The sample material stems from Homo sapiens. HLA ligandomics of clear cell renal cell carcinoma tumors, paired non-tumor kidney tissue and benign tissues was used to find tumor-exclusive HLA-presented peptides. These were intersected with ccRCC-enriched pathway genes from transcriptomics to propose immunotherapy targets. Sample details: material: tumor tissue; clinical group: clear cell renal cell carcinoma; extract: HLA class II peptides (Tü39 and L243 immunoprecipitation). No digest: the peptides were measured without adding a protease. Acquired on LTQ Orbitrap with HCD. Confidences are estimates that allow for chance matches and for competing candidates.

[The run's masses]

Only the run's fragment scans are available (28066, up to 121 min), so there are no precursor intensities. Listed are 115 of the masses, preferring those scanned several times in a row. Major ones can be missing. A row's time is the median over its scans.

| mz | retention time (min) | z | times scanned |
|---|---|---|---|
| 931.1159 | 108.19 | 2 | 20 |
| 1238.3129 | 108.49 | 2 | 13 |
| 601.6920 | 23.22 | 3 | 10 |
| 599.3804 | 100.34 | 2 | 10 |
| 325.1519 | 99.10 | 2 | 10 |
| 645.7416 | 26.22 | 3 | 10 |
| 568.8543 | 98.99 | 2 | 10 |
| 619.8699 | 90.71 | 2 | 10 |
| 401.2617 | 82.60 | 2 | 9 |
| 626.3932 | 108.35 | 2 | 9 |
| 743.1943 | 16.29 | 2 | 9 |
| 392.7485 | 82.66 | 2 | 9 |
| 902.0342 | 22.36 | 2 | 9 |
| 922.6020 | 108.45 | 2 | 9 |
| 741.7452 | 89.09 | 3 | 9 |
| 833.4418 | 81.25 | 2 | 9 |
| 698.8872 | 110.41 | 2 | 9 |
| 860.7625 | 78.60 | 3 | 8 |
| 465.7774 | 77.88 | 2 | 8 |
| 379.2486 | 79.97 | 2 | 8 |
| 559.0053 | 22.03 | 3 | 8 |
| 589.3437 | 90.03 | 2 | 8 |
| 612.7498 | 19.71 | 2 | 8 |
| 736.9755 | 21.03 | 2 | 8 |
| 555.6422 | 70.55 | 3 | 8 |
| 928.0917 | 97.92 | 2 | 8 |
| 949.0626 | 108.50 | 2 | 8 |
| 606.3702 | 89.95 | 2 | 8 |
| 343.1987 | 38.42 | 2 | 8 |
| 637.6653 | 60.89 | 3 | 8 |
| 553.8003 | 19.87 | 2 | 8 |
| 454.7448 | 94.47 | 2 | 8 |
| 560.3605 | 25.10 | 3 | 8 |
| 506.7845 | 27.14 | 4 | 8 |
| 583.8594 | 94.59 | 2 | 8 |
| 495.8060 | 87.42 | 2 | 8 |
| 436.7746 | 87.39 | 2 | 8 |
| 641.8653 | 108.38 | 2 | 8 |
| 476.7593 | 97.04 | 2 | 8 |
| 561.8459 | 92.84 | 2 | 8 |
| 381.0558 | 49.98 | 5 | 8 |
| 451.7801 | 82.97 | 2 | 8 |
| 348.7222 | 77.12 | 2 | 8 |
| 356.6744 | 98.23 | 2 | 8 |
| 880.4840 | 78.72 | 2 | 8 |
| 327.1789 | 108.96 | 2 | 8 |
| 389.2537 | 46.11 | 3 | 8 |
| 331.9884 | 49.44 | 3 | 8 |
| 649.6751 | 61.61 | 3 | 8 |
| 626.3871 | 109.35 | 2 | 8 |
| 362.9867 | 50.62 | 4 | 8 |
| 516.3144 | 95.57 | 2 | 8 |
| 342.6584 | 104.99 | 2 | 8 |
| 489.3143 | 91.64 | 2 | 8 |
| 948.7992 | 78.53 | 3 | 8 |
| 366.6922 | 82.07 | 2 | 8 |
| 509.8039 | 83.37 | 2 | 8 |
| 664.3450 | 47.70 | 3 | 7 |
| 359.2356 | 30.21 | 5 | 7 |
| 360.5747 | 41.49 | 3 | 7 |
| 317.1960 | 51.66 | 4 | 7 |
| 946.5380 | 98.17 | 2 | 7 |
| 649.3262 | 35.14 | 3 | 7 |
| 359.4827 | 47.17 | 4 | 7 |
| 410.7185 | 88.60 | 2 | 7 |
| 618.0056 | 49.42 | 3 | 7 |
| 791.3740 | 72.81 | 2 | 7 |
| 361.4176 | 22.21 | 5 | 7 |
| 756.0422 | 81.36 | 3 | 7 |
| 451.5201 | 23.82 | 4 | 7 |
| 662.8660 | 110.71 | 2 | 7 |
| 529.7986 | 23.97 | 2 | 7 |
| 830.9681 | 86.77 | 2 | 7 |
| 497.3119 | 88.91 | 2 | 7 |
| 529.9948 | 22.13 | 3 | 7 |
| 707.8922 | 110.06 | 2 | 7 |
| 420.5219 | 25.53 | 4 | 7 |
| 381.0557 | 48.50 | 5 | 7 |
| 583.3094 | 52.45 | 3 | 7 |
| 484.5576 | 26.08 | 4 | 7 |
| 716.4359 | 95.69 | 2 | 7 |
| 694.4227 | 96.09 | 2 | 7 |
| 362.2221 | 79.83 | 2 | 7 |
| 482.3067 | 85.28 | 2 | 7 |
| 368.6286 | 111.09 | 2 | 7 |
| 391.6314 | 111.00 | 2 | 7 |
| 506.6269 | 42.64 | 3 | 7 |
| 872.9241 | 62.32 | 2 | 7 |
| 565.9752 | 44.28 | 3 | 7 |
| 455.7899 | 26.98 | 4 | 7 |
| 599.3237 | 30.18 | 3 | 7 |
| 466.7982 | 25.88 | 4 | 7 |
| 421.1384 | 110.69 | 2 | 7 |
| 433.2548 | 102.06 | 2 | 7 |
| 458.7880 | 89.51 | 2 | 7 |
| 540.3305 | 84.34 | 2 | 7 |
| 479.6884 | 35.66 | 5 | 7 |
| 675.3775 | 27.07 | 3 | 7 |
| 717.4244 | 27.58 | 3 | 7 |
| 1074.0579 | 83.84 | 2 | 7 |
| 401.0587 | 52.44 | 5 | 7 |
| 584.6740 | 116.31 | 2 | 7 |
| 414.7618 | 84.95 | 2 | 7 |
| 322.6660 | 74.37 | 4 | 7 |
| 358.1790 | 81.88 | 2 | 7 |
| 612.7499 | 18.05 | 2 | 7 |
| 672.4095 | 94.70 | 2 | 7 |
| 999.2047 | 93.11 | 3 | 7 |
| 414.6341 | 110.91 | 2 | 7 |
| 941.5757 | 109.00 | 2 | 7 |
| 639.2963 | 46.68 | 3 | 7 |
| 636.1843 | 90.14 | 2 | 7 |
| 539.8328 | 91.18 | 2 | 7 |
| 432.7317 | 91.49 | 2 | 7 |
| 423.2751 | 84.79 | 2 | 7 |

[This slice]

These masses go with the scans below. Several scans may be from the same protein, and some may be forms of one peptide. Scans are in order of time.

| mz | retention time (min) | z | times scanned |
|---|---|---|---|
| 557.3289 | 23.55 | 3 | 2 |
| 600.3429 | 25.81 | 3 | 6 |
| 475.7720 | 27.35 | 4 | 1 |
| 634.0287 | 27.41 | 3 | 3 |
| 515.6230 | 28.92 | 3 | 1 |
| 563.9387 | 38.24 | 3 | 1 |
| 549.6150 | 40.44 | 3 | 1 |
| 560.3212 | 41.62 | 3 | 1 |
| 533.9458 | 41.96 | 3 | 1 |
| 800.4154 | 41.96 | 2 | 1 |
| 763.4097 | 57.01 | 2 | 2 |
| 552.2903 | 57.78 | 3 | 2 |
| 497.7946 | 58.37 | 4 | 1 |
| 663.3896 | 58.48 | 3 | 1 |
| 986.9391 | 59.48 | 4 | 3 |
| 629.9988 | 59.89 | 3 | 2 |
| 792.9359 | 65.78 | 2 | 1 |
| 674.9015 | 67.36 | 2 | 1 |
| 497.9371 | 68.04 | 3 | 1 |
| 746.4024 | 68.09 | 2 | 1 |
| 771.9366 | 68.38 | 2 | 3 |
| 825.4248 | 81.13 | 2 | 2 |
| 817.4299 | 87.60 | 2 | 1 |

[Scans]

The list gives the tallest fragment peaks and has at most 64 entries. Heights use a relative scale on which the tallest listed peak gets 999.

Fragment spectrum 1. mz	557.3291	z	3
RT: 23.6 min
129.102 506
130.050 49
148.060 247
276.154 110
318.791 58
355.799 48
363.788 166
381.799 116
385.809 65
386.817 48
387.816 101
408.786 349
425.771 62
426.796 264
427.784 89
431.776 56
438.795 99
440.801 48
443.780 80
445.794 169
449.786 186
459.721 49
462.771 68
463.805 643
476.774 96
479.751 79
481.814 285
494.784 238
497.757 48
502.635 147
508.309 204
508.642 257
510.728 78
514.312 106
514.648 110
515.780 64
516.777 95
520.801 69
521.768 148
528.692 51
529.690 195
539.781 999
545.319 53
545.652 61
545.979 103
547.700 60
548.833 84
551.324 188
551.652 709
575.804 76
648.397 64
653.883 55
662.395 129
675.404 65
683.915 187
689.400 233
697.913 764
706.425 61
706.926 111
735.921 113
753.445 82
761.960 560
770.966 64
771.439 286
Marked peaks: y1 (148.06), y2 (276.15), y12^2 (735.92), y13^2 (771.44), b9^2 (548.83), b11^2 (662.40), b12^2 (697.91), b13^2 (761.96), y1-H2O (130.05), b11-NH3^2 (653.88), b12-NH3^2 (689.40), b13-NH3^2 (753.45), prec-H2O^3 (551.32), prec-NH3^3 (551.65)
Putative peptide: KAVLRKERDNLAKE (prob. 90%)
From: Plasmalemma vesicle-associated protein (PLVAP, Q9BX97)

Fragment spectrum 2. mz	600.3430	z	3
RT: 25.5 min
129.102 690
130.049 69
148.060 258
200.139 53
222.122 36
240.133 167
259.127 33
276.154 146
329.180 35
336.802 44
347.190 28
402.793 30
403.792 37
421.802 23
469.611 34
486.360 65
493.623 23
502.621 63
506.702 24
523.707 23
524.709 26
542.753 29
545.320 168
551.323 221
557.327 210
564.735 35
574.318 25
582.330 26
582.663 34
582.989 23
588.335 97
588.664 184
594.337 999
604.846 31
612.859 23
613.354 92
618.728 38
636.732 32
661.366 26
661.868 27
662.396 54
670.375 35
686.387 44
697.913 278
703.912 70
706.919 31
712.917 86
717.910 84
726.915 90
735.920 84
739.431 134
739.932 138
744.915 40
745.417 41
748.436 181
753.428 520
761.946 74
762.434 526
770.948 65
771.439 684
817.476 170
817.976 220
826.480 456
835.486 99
Against scan 1, the neutral mass is about 129.04 Da heavier. Shared peaks include scan 1's y1, y2, y12^2 and y13^2. Moved by the same mass, divided by the ion's charge: that scan's b9^2 to 613.35 (b10^2 here), b11^2 to 726.92 (b12^2 here), b12^2 to 762.43 (b13^2 here), b13^2 to 826.48 (b14^2 here).
Marked peaks: y1 (148.06), y2 (276.15), y3 (347.19), y5 (574.32), y11^2 (686.39), y12^2 (735.92), y13^2 (771.44), y14^2 (835.49), y14^3 (557.33), b3 (329.18), b10^2 (613.35), b11^2 (670.38), b12^2 (726.92), b13^2 (762.43), b14^2 (826.48), y1-H2O (130.05), y2-NH3 (259.13), b2-H2O (240.13), b11-H2O^2 (661.37), b12-H2O^2 (717.91), b13-H2O^2 (753.43), b14-H2O^2 (817.48), prec-H2O^3 (594.34), internal KA (200.14), b11-H2O^2+i (661.87), b14-H2O^2+i (817.98)
Putative peptide: EKAVLRKERDNLAKE (prob. 99%)
From: Plasmalemma vesicle-associated protein (PLVAP, Q9BX97)

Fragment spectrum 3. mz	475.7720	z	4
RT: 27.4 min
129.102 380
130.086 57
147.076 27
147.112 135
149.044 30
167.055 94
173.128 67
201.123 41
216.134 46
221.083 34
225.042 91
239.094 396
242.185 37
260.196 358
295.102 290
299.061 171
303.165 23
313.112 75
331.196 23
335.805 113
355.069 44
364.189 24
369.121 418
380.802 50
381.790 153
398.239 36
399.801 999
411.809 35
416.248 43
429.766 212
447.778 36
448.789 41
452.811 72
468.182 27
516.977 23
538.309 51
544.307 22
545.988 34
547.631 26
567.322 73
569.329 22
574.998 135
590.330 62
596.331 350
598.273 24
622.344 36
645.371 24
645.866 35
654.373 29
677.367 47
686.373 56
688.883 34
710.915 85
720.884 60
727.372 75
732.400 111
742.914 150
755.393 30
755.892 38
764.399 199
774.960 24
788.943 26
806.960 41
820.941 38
Marked peaks: y1 (147.11), y2 (260.20), y6 (727.37), y6^2 (364.19), y10^2 (622.34), y11^2 (686.37), y12^2 (742.91), y13^2 (806.96), y13^3 (538.31), y14^3 (567.32), y15^3 (596.33), b2 (201.12), b4 (416.25), b14^2 (820.94), b14^3 (547.63), y1-H2O (129.10), y1-NH3 (130.09), y2-H2O (242.19), y11-CH4SO^2 (654.37), y11-H2O^2 (677.37), y12-CH4SO^2 (710.92), y13-CH4SO^2 (774.96), b4-H2O (398.24), a2 (173.13), internal SSK (303.17), internal HQSD (468.18)
Putative peptide: ISSKLQLM[+15.9949]KKHQSDLK (prob. 99%)
From: Hematopoietic progenitor cell antigen CD34 (CD34, P28906)

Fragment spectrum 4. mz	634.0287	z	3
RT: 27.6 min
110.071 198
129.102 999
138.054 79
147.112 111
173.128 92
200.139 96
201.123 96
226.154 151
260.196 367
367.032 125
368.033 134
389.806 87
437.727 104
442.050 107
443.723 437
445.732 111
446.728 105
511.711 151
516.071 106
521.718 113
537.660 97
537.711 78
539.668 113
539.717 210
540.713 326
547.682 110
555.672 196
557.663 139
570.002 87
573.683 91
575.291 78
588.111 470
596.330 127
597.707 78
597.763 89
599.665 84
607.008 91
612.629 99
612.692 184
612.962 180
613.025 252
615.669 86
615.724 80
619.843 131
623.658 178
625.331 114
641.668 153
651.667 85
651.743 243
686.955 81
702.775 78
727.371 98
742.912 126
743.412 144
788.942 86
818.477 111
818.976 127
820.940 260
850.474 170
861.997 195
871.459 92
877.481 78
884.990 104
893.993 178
The same neutral mass as scan 3, at another charge and at about the same time. The peaks in common include that scan's b2, b14^2, y1, y2, y6, y12^2 and y15^3.
Marked peaks: y1 (147.11), y2 (260.20), y6 (727.37), y12^2 (742.91), y14^2 (850.47), y15^2 (893.99), y15^3 (596.33), b2 (201.12), b14^2 (820.94), b15^2 (877.48), y1-H2O (129.10), y14-CH4SO^2 (818.48), y15-CH4SO^2 (862.00), y15-H2O^2 (884.99), a2 (173.13), prec-CH4SO^3 (612.69), immonium H (110.07), prec-CH4SO^3+i (613.03), y12^2+i (743.41), y14-CH4SO^2+i (818.98)
Putative peptide: ISSKLQLM[+15.9949]KKHQSDLK (prob. 90%)
From: Hematopoietic progenitor cell antigen CD34 (CD34, P28906)

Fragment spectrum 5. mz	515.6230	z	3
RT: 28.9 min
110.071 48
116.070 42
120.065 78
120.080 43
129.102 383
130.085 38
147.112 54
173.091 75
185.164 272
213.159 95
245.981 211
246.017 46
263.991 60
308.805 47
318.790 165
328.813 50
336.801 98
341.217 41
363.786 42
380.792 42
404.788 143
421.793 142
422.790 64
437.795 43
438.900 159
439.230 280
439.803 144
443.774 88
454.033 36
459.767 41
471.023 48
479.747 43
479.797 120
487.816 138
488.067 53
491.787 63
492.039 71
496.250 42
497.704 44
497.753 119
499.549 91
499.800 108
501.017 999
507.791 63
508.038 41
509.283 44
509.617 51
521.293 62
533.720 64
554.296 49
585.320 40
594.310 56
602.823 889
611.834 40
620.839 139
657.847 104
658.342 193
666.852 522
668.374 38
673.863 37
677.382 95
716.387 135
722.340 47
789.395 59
Marked peaks: y3 (439.23), y4 (496.25), y6 (722.34), y9^2 (554.30), y10^2 (602.82), y11^2 (666.85), y12^2 (716.39), b2 (213.16), b3 (341.22), y10-NH3^2 (594.31), y11-H2O^2 (657.85), y11-NH3^2 (658.34), a2 (185.16), prec-H2O^3 (509.62)
Putative peptide: LVQPTKRPEGRTY (prob. 99%)
From: Enhancer of rudimentary homolog (ERH, P84090)

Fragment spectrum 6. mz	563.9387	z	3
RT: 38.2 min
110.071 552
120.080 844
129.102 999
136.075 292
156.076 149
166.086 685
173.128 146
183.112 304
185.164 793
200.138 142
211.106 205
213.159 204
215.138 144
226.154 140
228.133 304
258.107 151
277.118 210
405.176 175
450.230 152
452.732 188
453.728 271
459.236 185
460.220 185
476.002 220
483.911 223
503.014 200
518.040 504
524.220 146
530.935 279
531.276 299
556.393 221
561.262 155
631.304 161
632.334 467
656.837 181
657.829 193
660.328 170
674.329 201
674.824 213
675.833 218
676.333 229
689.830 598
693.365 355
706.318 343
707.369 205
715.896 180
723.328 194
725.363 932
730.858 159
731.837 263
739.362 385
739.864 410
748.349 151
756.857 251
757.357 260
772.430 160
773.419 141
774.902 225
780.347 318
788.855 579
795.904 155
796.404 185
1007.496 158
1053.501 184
Marked peaks: y1 (166.09), y9 (1053.50), y11^2 (631.30), y12^2 (674.82), y14^2 (731.84), y15^2 (788.86), b2 (228.13), y2-H2O (277.12), y3-H2O (405.18), y14-NH3^2 (723.33), y15-CH4SO^2 (756.86), y15-NH3^2 (780.35), b2-NH3 (211.11), b10-NH3^2 (460.22), b14-NH3^2 (689.83), a2 (200.14), immonium H (110.07), immonium F (120.08), y15-CH4SO^2+i (757.36)
Putative peptide: INGGSHAGNKLAM[+15.9949]QEF (prob. 90%)
From: Alpha-enolase (ENO1, P06733) (or a close relative)

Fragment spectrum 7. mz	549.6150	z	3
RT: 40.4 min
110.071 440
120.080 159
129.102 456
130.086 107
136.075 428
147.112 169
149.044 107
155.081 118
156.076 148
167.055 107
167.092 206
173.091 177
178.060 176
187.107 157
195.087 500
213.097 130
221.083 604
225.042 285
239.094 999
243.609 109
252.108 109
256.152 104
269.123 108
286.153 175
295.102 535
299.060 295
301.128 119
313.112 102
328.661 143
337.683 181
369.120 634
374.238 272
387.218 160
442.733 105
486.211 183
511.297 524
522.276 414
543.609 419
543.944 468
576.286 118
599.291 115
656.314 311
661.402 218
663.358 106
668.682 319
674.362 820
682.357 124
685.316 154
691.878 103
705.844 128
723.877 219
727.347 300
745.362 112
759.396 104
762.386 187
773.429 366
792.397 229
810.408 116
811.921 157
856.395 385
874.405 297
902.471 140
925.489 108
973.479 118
Marked peaks: y1 (147.11), y3 (374.24), y4 (511.30), y4^2 (256.15), y5 (674.36), y5^2 (337.68), y6 (773.43), y6^2 (387.22), y7 (902.47), y12^2 (723.88), y13^2 (759.40), b7 (745.36), b8 (874.41), b9 (973.48), y1-H2O (129.10), y1-NH3 (130.09), y7-H2O^2 (442.73), y12-CH4SO^2 (691.88), b4-H2O (486.21), b4-H2O^2 (243.61), b5-H2O (599.29), b6-H2O (656.31), b6-H2O^2 (328.66), b7-H2O (727.35), b8-CH4SO (810.41), b8-H2O (856.40), b12-H2O^2 (685.32), a2 (173.09), prec-H2O^3 (543.61), prec-NH3^3 (543.94), internal HN (252.11), internal YH (301.13), immonium H (110.07), immonium Y (136.08)
Putative peptide: EAM[+15.9949]RIGAEVYHNLK (prob. 99%)
From: Alpha-enolase (ENO1, P06733)

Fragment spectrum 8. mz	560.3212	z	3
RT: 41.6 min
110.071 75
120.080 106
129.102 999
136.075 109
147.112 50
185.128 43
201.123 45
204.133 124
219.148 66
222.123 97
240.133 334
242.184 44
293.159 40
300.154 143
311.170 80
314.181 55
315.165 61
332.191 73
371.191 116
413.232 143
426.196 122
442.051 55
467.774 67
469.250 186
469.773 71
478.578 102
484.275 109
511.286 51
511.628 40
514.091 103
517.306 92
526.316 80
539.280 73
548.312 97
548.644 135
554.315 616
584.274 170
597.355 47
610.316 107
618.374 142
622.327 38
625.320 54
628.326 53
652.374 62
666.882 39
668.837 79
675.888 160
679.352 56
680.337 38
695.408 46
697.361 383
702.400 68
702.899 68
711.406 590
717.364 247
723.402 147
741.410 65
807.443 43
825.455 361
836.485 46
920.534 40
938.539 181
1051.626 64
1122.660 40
Marked peaks: y1 (147.11), y2 (204.13), y3 (332.19), y4 (469.25), y5 (584.27), y6 (697.36), y7 (825.46), y7^2 (413.23), y8 (938.54), y8^2 (469.77), y9 (1051.63), y9^2 (526.32), y10 (1122.66), y11^2 (618.37), y12^2 (675.89), y13^2 (711.41), b6 (628.33), b7 (741.41), y1-H2O (129.10), y3-H2O (314.18), y3-NH3 (315.17), y6-H2O (679.35), y6-NH3 (680.34), y7-H2O (807.44), y8-H2O (920.53), y9-H2O^2 (517.31), y12-H2O^2 (666.88), y13-H2O^2 (702.40), y13-NH3^2 (702.90), b2-H2O (240.13), b3-H2O (311.17), b4-H2O (426.20), b5-H2O (539.28), b6-H2O (610.32), b7-H2O (723.40), b8-H2O (836.49), prec-H2O^3 (554.32), internal IA (185.13), internal IK (242.18), internal ADI (300.15), internal ADIA (371.19), immonium H (110.07)
Putative peptide: EKADIALIKIDHQGK (prob. 99%)
From: Serine protease HTRA1 (HTRA1, Q92743)

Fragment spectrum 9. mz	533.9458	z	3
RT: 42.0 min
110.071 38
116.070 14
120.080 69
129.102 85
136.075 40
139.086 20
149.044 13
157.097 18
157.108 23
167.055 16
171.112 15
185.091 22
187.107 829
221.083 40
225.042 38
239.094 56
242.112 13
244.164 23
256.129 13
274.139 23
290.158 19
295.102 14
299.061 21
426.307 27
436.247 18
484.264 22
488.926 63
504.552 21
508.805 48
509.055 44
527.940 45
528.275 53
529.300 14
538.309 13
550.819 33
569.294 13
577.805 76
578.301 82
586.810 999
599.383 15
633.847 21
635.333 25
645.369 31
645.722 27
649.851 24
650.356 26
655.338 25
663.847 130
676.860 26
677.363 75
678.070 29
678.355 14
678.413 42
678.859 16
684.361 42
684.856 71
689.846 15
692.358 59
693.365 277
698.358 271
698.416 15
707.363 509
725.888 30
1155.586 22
Marked peaks: y2 (187.11), y3 (274.14), b7^2 (436.25), b9^2 (529.30), b10^2 (586.81), b11^2 (635.33), b12^2 (663.85), b13^2 (707.36), y3-H2O (256.13), b6-NH3 (698.36), b10-NH3 (1155.59), b10-H2O^2 (577.81), b10-NH3^2 (578.30), b12-NH3^2 (655.34), prec-H2O^3 (527.94), internal SP-CO (157.10), internal SP (185.09), internal PGS (242.11), immonium Y (136.08), prec-H2O^3+i (528.28)
Putative peptide: RPGQYIRSVDPGSPA (prob. 90%)
From: Na(+)/H(+) exchange regulatory cofactor NHE-RF2 (NHERF2, Q15599)

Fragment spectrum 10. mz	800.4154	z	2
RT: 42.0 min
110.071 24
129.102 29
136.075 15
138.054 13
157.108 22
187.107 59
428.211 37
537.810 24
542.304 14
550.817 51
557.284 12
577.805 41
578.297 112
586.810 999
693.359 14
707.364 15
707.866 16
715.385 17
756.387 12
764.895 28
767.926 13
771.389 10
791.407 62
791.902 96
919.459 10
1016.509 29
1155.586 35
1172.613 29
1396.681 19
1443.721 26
The same neutral mass as scan 9, in a different charge state and at about the same time. The peaks in common include scan 9's b10^2, b13^2 and y2.
Marked peaks: y2 (187.11), y5 (428.21), y14 (1443.72), b6 (715.39), b10 (1172.61), b10^2 (586.81), b13^2 (707.36), b10-NH3 (1155.59), b10-H2O^2 (577.81), b10-NH3^2 (578.30), b13-NH3 (1396.68), prec-H2O^2 (791.41), prec-NH3^2 (791.90), immonium Y (136.08), b13^2+i (707.87)
Putative peptide: RPGQYIRSVDPGSPA (prob. 90%)
From: Na(+)/H(+) exchange regulatory cofactor NHE-RF2 (NHERF2, Q15599)

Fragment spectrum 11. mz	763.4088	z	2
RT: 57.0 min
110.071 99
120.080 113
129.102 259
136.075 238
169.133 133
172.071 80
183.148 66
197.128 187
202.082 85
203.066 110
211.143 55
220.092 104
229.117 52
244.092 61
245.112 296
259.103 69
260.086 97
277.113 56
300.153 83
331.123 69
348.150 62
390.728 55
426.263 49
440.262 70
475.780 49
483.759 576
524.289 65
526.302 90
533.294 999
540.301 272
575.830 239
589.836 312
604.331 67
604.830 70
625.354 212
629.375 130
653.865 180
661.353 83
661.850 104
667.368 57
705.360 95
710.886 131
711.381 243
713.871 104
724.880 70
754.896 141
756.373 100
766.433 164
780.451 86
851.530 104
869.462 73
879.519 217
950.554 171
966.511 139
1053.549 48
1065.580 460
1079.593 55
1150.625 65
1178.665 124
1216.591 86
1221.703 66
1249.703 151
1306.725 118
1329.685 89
Marked peaks: y2 (220.09), y3 (277.11), y4 (348.15), y10 (1053.55), y12 (1329.69), y13^2 (713.87), b2 (197.13), b5 (629.38), b6 (766.43), b7 (879.52), b7^2 (440.26), b8 (950.55), b8^2 (475.78), b9 (1065.58), b9^2 (533.29), b10 (1178.67), b10^2 (589.84), b11 (1249.70), b11^2 (625.35), b12 (1306.73), b12^2 (653.87), b13^2 (710.89), y2-H2O (202.08), y2-NH3 (203.07), y3-H2O (259.10), y3-NH3 (260.09), y4-NH3 (331.12), y13-NH3^2 (705.36), b9-H2O^2 (524.29), a2 (169.13), a11 (1221.70), prec-NH3^2 (754.90), internal GN (172.07), internal PL-CO (183.15), internal PL (211.14), internal DL (229.12), internal IAD (300.15), internal PLYRH (667.37), internal PLYRHI (780.45), immonium H (110.07), immonium Y (136.08)
Putative peptide: VPLYRHIADLAGNS (prob. 99%)
From: Alpha-enolase (ENO1, P06733)

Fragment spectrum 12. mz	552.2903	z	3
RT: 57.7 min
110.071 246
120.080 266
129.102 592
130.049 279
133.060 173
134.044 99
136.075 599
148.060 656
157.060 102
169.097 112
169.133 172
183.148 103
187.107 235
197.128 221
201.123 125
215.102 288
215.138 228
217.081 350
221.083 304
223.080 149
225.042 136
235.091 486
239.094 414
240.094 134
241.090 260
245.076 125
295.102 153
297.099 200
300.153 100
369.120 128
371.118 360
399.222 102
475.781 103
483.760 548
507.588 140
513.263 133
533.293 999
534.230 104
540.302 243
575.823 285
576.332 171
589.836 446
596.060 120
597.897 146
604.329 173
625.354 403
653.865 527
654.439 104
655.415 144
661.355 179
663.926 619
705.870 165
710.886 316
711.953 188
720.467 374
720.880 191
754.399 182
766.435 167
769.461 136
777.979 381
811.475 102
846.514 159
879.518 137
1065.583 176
Relative to scan 11, the neutral mass is about 129.05 Da heavier. The peaks in common include scan 11's b7, b8^2, b9, b9^2, b10^2, b11^2, b12^2 and b13^2.
Marked peaks: y1 (148.06), y2 (235.09), b2 (197.13), b6 (766.44), b7 (879.52), b8^2 (475.78), b9 (1065.58), b9^2 (533.29), b10^2 (589.84), b11^2 (625.35), b12^2 (653.87), b13^2 (710.89), b14^2 (754.40), y1-H2O (130.05), y2-H2O (217.08), a2 (169.13), internal IAD (300.15), immonium H (110.07), immonium Y (136.08)
Putative peptide: VPLYRHIADLAGNSE (prob. 99%)
From: Alpha-enolase (ENO1, P06733)

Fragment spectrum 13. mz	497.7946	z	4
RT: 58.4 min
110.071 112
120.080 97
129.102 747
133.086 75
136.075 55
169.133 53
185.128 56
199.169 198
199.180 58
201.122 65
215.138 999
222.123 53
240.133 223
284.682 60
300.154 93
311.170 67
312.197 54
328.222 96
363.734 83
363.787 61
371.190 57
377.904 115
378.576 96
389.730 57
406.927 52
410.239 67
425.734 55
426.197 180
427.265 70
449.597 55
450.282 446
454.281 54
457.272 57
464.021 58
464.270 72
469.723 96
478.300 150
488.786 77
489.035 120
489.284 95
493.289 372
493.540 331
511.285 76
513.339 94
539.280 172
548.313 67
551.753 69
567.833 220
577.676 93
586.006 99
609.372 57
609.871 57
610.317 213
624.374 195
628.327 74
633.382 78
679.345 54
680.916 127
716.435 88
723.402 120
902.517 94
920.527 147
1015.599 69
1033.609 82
Against scan 8, this peptide measures about 309.21 Da heavier. The peaks in common include that scan's b6. Moved by the same mass, divided by the ion's charge: scan 8's y2 to 513.34 (y5 here), y7^2 to 567.83 (y10^2 here), y8^2 to 624.37 (y11^2 here), y9^2 to 680.92 (y12^2 here).
Marked peaks: y2 (215.14), y3 (328.22), y5 (513.34), y7^2 (389.73), y10^2 (567.83), y11^2 (624.37), y12^2 (680.92), y12^3 (454.28), y13^2 (716.44), y16^3 (577.68), b6 (628.33), b2-H2O (240.13), b3-H2O (311.17), b4-H2O (426.20), b5-H2O (539.28), b6-H2O (610.32), b7-H2O (723.40), prec-H2O^4 (493.29), prec-NH3^4 (493.54), internal IA (185.13), internal ADI (300.15), internal ADIA (371.19), internal QGKL (427.27), immonium H (110.07)
Putative peptide: EKADIALIKIDHQGKLPV (prob. 99%)
From: Serine protease HTRA1 (HTRA1, Q92743)

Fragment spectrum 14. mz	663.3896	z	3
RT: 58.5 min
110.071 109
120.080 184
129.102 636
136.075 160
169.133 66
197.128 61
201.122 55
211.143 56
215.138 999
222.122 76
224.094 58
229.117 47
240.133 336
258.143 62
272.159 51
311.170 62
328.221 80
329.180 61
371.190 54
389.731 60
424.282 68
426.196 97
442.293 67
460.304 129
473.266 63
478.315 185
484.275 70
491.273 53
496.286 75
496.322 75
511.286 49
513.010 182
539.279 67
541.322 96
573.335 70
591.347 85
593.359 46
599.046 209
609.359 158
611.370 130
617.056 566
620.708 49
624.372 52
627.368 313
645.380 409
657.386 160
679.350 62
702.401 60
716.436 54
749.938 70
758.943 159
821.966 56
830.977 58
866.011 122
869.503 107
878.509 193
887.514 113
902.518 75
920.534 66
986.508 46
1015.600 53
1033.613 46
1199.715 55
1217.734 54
The same neutral mass as scan 13, at another charge and at about the same time. Shared peaks include scan 13's y2, y3, y7^2, y11^2 and y13^2.
Marked peaks: y2 (215.14), y3 (328.22), y7^2 (389.73), y11^2 (624.37), y13^2 (716.44), y16^2 (866.01), b2 (258.14), b3 (329.18), b15^2 (830.98), b16^2 (887.51), y2-H2O (197.13), b2-H2O (240.13), b3-H2O (311.17), b4-H2O (426.20), b5-H2O (539.28), b15-H2O^2 (821.97), b16-H2O^2 (878.51), prec-H2O^3 (657.39), internal ADIA (371.19), immonium H (110.07)
Putative peptide: EKADIALIKIDHQGKLPV (prob. 90%)
From: Serine protease HTRA1 (HTRA1, Q92743)

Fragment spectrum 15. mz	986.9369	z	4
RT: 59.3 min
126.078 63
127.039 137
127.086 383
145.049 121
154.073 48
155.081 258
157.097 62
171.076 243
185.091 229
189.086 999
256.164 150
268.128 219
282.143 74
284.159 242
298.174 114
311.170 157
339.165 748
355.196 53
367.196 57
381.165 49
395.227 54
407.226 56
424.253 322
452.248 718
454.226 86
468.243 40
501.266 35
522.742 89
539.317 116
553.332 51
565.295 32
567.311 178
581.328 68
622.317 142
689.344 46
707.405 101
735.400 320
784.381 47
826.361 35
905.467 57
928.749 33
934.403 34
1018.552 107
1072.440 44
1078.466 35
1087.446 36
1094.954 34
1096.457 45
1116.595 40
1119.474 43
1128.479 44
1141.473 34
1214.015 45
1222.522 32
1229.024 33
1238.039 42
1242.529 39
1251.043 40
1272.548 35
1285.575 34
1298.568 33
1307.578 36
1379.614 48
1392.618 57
Marked peaks: -
Putative peptide: not identified

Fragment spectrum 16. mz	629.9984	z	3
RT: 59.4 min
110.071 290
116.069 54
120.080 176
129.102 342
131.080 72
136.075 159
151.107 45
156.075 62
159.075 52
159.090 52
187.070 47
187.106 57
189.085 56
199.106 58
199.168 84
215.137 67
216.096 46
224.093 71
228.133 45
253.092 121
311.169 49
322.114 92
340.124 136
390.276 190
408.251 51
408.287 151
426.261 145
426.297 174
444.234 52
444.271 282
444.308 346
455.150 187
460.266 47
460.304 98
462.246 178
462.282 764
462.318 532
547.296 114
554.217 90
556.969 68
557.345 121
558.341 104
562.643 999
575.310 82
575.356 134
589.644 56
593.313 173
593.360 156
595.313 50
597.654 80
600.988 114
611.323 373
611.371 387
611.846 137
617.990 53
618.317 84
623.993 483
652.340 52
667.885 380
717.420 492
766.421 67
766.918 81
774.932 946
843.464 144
Marked peaks: y6 (652.34), y9^2 (547.30), y11^2 (667.89), y12^2 (717.42), y13^2 (774.93), y14^2 (843.46), y14^3 (562.64), y15^3 (600.99), b3 (340.12), b4 (455.15), b5 (554.22), y13-NH3^2 (766.42), b3-H2O (322.11), prec-H2O^3 (623.99), immonium H (110.07), immonium Y (136.08), immonium W (159.09), y13-NH3^2+i (766.92)
Putative peptide: SDHDVIKWVRYIGRSG (prob. 90%)
From: AP-2 complex subunit mu (AP2M1, Q96CW1)

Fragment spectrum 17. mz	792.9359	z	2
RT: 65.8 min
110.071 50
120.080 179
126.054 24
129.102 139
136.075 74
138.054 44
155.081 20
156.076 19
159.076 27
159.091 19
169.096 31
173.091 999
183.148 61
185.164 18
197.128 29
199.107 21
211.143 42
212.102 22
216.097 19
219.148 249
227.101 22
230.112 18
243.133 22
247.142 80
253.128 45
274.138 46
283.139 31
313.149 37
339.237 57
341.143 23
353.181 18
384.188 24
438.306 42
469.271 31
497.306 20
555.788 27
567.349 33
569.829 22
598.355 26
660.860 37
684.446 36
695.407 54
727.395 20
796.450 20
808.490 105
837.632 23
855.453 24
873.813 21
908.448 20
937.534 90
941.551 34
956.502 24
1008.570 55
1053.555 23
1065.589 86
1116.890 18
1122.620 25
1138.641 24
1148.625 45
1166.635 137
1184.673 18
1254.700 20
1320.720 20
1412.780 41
Marked peaks: y2 (173.09), y3 (274.14), b2 (247.14), b6 (684.45), b8 (941.55), b11 (1254.70), b13 (1412.78), y2-H2O (155.08), y4-H2O (313.15), y5-H2O (384.19), y11-H2O^2 (555.79), y13-H2O (1320.72), y13-H2O^2 (660.86), b7-NH3 (796.45), b10-NH3 (1166.64), a2 (219.15), internal GT (159.08), internal PI-CO (183.15), internal VP (197.13), internal TP (199.11), internal PI (211.14), internal AGT-H2O (212.10), internal AGT (230.11), internal IE (243.13), internal PIK (339.24), internal VPIK (438.31), internal PIKVE (567.35), internal PIKVEQ (695.41), immonium F (120.08)
Putative peptide: FVPIKVEQIEAGTPG (prob. 90%)
From: Thioredoxin reductase 1, cytoplasmic (TXNRD1, Q16881)

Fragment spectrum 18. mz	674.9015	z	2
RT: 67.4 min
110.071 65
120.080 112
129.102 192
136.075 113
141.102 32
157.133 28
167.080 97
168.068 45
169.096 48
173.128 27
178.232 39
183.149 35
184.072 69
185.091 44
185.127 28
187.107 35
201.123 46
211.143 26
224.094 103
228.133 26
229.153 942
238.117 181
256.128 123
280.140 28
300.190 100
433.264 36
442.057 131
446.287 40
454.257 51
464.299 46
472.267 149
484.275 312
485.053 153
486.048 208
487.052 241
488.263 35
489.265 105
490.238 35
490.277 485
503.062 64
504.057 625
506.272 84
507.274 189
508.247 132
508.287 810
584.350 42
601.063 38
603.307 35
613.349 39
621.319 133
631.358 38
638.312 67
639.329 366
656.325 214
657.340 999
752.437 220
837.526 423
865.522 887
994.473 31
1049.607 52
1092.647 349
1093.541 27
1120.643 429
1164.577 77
Marked peaks: y2 (229.15), y3 (300.19), y5 (484.28), b6 (584.35), b8 (752.44), b9 (865.52), b9^2 (433.26), b11 (1049.61), b12 (1120.64), y2-H2O (211.14), a9 (837.53), a12 (1092.65), internal SPA-H2O (238.12), internal SPA (256.13)
Putative peptide: GLRAVSPAIPSAPL (prob. 90%)
From: E3 ubiquitin-protein ligase MGRN1 (MGRN1, O60291)

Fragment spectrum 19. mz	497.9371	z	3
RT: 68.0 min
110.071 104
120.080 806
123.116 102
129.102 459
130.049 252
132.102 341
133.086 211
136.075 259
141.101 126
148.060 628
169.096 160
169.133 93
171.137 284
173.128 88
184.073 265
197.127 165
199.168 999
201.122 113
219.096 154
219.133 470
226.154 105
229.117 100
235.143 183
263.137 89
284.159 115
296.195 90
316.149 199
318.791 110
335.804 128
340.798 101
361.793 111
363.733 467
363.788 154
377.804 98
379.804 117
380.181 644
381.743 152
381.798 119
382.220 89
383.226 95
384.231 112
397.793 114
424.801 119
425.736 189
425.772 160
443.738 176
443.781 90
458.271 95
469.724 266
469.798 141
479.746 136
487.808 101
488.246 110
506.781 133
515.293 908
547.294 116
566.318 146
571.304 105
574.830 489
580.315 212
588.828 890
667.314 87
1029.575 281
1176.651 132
Marked peaks: y1 (148.06), y2 (219.10), y3 (316.15), b8^2 (458.27), b9 (1029.58), b9^2 (515.29), b10 (1176.65), b10^2 (588.83), y1-H2O (130.05), b2-NH3 (169.10), b3-H2O^2 (120.08), b9-NH3^2 (506.78), b10-NH3^2 (580.32)
Putative peptide: KGAFRIEINFPAE (prob. 90%)
From: Ubiquitin-conjugating enzyme E2 L3 (UBE2L3, P68036) (or a close relative)

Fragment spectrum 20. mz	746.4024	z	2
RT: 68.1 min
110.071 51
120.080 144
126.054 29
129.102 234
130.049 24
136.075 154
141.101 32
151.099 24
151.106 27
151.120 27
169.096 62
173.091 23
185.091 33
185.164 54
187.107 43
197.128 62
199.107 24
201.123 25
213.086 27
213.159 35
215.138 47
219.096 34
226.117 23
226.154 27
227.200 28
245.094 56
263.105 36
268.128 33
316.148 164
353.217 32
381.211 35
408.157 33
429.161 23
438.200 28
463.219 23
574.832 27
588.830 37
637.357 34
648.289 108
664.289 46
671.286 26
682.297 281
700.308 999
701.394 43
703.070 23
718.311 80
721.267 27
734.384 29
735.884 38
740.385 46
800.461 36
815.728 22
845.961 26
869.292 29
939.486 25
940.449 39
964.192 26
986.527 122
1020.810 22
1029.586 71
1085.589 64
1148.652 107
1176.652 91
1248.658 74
The same neutral mass as scan 19, at another charge and at about the same time. Shared peaks include that scan's b9, b10, b10^2, y2 and y3.
Marked peaks: y2 (219.10), y3 (316.15), y4 (463.22), b9 (1029.59), b10 (1176.65), b10^2 (588.83), b11^2 (637.36), y1-H2O (130.05), b2-NH3 (169.10), a10 (1148.65), immonium F (120.08)
Putative peptide: KGAFRIEINFPAE (prob. 90%)
From: Ubiquitin-conjugating enzyme E2 L3 (UBE2L3, P68036) (or a close relative)

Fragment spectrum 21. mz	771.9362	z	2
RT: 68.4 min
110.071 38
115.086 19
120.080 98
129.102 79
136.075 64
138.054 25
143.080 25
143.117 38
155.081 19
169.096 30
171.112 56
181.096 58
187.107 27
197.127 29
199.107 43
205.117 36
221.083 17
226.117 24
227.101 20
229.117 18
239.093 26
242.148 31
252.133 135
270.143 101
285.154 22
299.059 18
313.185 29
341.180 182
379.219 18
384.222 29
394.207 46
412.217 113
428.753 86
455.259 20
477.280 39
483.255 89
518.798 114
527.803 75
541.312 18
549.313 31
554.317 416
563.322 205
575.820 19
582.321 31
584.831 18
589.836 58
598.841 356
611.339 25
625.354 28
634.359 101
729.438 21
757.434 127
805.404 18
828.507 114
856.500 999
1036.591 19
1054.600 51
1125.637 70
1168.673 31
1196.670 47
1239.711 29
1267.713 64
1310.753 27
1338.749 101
Marked peaks: y2 (205.12), b7 (757.43), b8 (856.50), b8^2 (428.75), b9^2 (477.28), b10 (1054.60), b10^2 (527.80), b11 (1125.64), b11^2 (563.32), b12 (1196.67), b12^2 (598.84), b13 (1267.71), b13^2 (634.36), b14 (1338.75), y2-H2O (187.11), b10-H2O (1036.59), b10-H2O^2 (518.80), b12-H2O^2 (589.84), b13-H2O^2 (625.35), a7 (729.44), a8 (828.51), a12 (1168.67), a13 (1239.71), a14 (1310.75), internal AA-CO (115.09), internal AA (143.08), internal VA-CO (143.12), internal VA (171.11), internal PT-H2O (181.10), internal PV (197.13), internal PT (199.11), internal AAV (242.15), internal PTA-H2O (252.13), internal PTA (270.14), internal AAAA (285.15), internal AAAV (313.19), internal PTAA (341.18), internal PTAAA (412.22), internal PTAAAA (483.26), immonium F (120.08)
Putative peptide: RPVAFSVVPTAAAAVS (prob. 99%)
From: Complement C4-A (C4A, P0C0L4)

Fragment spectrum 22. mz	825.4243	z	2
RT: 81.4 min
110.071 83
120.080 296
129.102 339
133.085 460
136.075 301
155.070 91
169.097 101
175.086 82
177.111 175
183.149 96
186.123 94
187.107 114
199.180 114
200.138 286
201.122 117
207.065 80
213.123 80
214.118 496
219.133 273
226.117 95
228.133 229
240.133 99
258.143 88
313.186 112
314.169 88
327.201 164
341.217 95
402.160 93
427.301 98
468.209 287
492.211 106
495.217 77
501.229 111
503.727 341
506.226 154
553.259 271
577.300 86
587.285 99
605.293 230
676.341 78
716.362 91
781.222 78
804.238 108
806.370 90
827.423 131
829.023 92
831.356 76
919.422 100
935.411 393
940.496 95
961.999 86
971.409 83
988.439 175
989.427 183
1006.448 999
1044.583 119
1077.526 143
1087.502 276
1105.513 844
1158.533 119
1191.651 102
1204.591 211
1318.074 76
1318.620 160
Marked peaks: y2 (219.13), b2 (187.11), b3 (258.14), b5 (492.21), b6 (605.29), b8 (806.37), b9 (935.41), b10 (1006.45), b11 (1105.51), b12 (1204.59), b13 (1318.62), y2-H2O (201.12), y9-H2O (940.50), b2-H2O (169.10), b3-H2O (240.13), b6-H2O (587.29), b10-H2O (988.44), b10-NH3 (989.43), b11-H2O (1087.50), a6 (577.30), a11 (1077.53), internal VN-CO (186.12), internal NI-CO (200.14), internal VN (214.12), internal NI (228.13), internal VVN (313.19), internal VNI (327.20), internal NIL (341.22), internal SNEA (402.16)
Putative peptide: VSASM[+15.9949]ISNEAVVNILS (prob. 99%)
From: Endoglin (ENG, P17813)

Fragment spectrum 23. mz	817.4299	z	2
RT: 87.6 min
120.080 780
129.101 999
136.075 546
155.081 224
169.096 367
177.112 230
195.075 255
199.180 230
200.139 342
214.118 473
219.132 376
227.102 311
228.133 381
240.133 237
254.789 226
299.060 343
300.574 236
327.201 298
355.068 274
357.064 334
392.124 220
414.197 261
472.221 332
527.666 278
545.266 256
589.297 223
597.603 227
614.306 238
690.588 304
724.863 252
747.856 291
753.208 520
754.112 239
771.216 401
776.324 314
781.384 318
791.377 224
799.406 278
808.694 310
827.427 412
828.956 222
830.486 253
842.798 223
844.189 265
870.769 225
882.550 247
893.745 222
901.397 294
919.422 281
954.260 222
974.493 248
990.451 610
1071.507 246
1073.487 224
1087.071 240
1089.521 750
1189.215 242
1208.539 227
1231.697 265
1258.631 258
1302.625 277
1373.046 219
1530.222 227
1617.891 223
Against scan 22, the neutral mass is about 15.99 Da lighter. The peaks in common include that scan's y2. Moved by the same mass: that scan's b6 to 589.30, b9 to 919.42, b10 to 990.45, b11 to 1089.52, b13 to 1302.63.
Marked peaks: y2 (219.13), b6 (589.30), b9 (919.42), b10 (990.45), b11 (1089.52), b13 (1302.63), b2-H2O (169.10), b3-H2O (240.13), b9-H2O (901.40), b11-H2O (1071.51)
Putative peptide: VSASMISNEAVVNILS (prob. 90%)
From: Endoglin (ENG, P17813)

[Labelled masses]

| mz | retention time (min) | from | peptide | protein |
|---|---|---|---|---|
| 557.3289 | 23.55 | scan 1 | KAVLRKERDNLAKE | PLVAP |
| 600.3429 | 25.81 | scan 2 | EKAVLRKERDNLAKE | PLVAP |
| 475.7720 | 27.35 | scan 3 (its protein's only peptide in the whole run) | ISSKLQLM[+15.9949]KKHQSDLK | CD34 (rests on one peptide) |
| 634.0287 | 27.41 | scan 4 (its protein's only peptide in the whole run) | ISSKLQLM[+15.9949]KKHQSDLK | CD34 (rests on one peptide) |
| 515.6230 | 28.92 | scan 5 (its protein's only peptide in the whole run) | LVQPTKRPEGRTY | ERH (rests on one peptide) |
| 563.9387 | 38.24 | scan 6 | INGGSHAGNKLAM[+15.9949]QEF | ENO1 (or a close relative) |
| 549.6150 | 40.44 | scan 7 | EAM[+15.9949]RIGAEVYHNLK | ENO1 |
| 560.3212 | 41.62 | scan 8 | EKADIALIKIDHQGK | HTRA1 |
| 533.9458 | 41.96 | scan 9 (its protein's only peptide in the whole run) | RPGQYIRSVDPGSPA | NHERF2 (rests on one peptide) |
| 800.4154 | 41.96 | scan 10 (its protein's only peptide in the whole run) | RPGQYIRSVDPGSPA | NHERF2 (rests on one peptide) |
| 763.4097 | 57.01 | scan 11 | VPLYRHIADLAGNS | ENO1 |
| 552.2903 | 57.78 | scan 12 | VPLYRHIADLAGNSE | ENO1 |
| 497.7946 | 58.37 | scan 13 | EKADIALIKIDHQGKLPV | HTRA1 |
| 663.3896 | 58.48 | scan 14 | EKADIALIKIDHQGKLPV | HTRA1 |
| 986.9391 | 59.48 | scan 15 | unknown | - |
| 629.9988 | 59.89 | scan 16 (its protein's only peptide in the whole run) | SDHDVIKWVRYIGRSG | AP2M1 (rests on one peptide) |
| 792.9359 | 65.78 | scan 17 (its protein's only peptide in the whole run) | FVPIKVEQIEAGTPG | TXNRD1 (rests on one peptide) |
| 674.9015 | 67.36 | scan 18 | GLRAVSPAIPSAPL | MGRN1 |
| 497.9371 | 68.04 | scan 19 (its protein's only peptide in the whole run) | KGAFRIEINFPAE | UBE2L3 (or a close relative) (rests on one peptide) |
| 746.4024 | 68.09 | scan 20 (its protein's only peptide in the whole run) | KGAFRIEINFPAE | UBE2L3 (or a close relative) (rests on one peptide) |
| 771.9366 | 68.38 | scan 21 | RPVAFSVVPTAAAAVS | C4A |
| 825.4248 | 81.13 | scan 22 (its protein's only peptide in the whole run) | VSASM[+15.9949]ISNEAVVNILS | ENG (rests on one peptide) |
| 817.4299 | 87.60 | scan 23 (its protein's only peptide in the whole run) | VSASMISNEAVVNILS | ENG (rests on one peptide) |

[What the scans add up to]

- Scans 1 and 2: 2 peptides of Plasmalemma vesicle-associated protein (PLVAP, Q9BX97). These scans cover residues 350-364 of its 442 residues.
- Scans 6, 7, 11 and 12: 4 peptides of Alpha-enolase (ENO1, P06733). These scans cover residues 128-142, 153-168 and 180-193 of its 434 residues. 1 of the peptides could also come from a close relative.
- Scans 8, 13 and 14: 2 peptides of Serine protease HTRA1 (HTRA1, Q92743). These scans cover residues 247-264 of its 480 residues.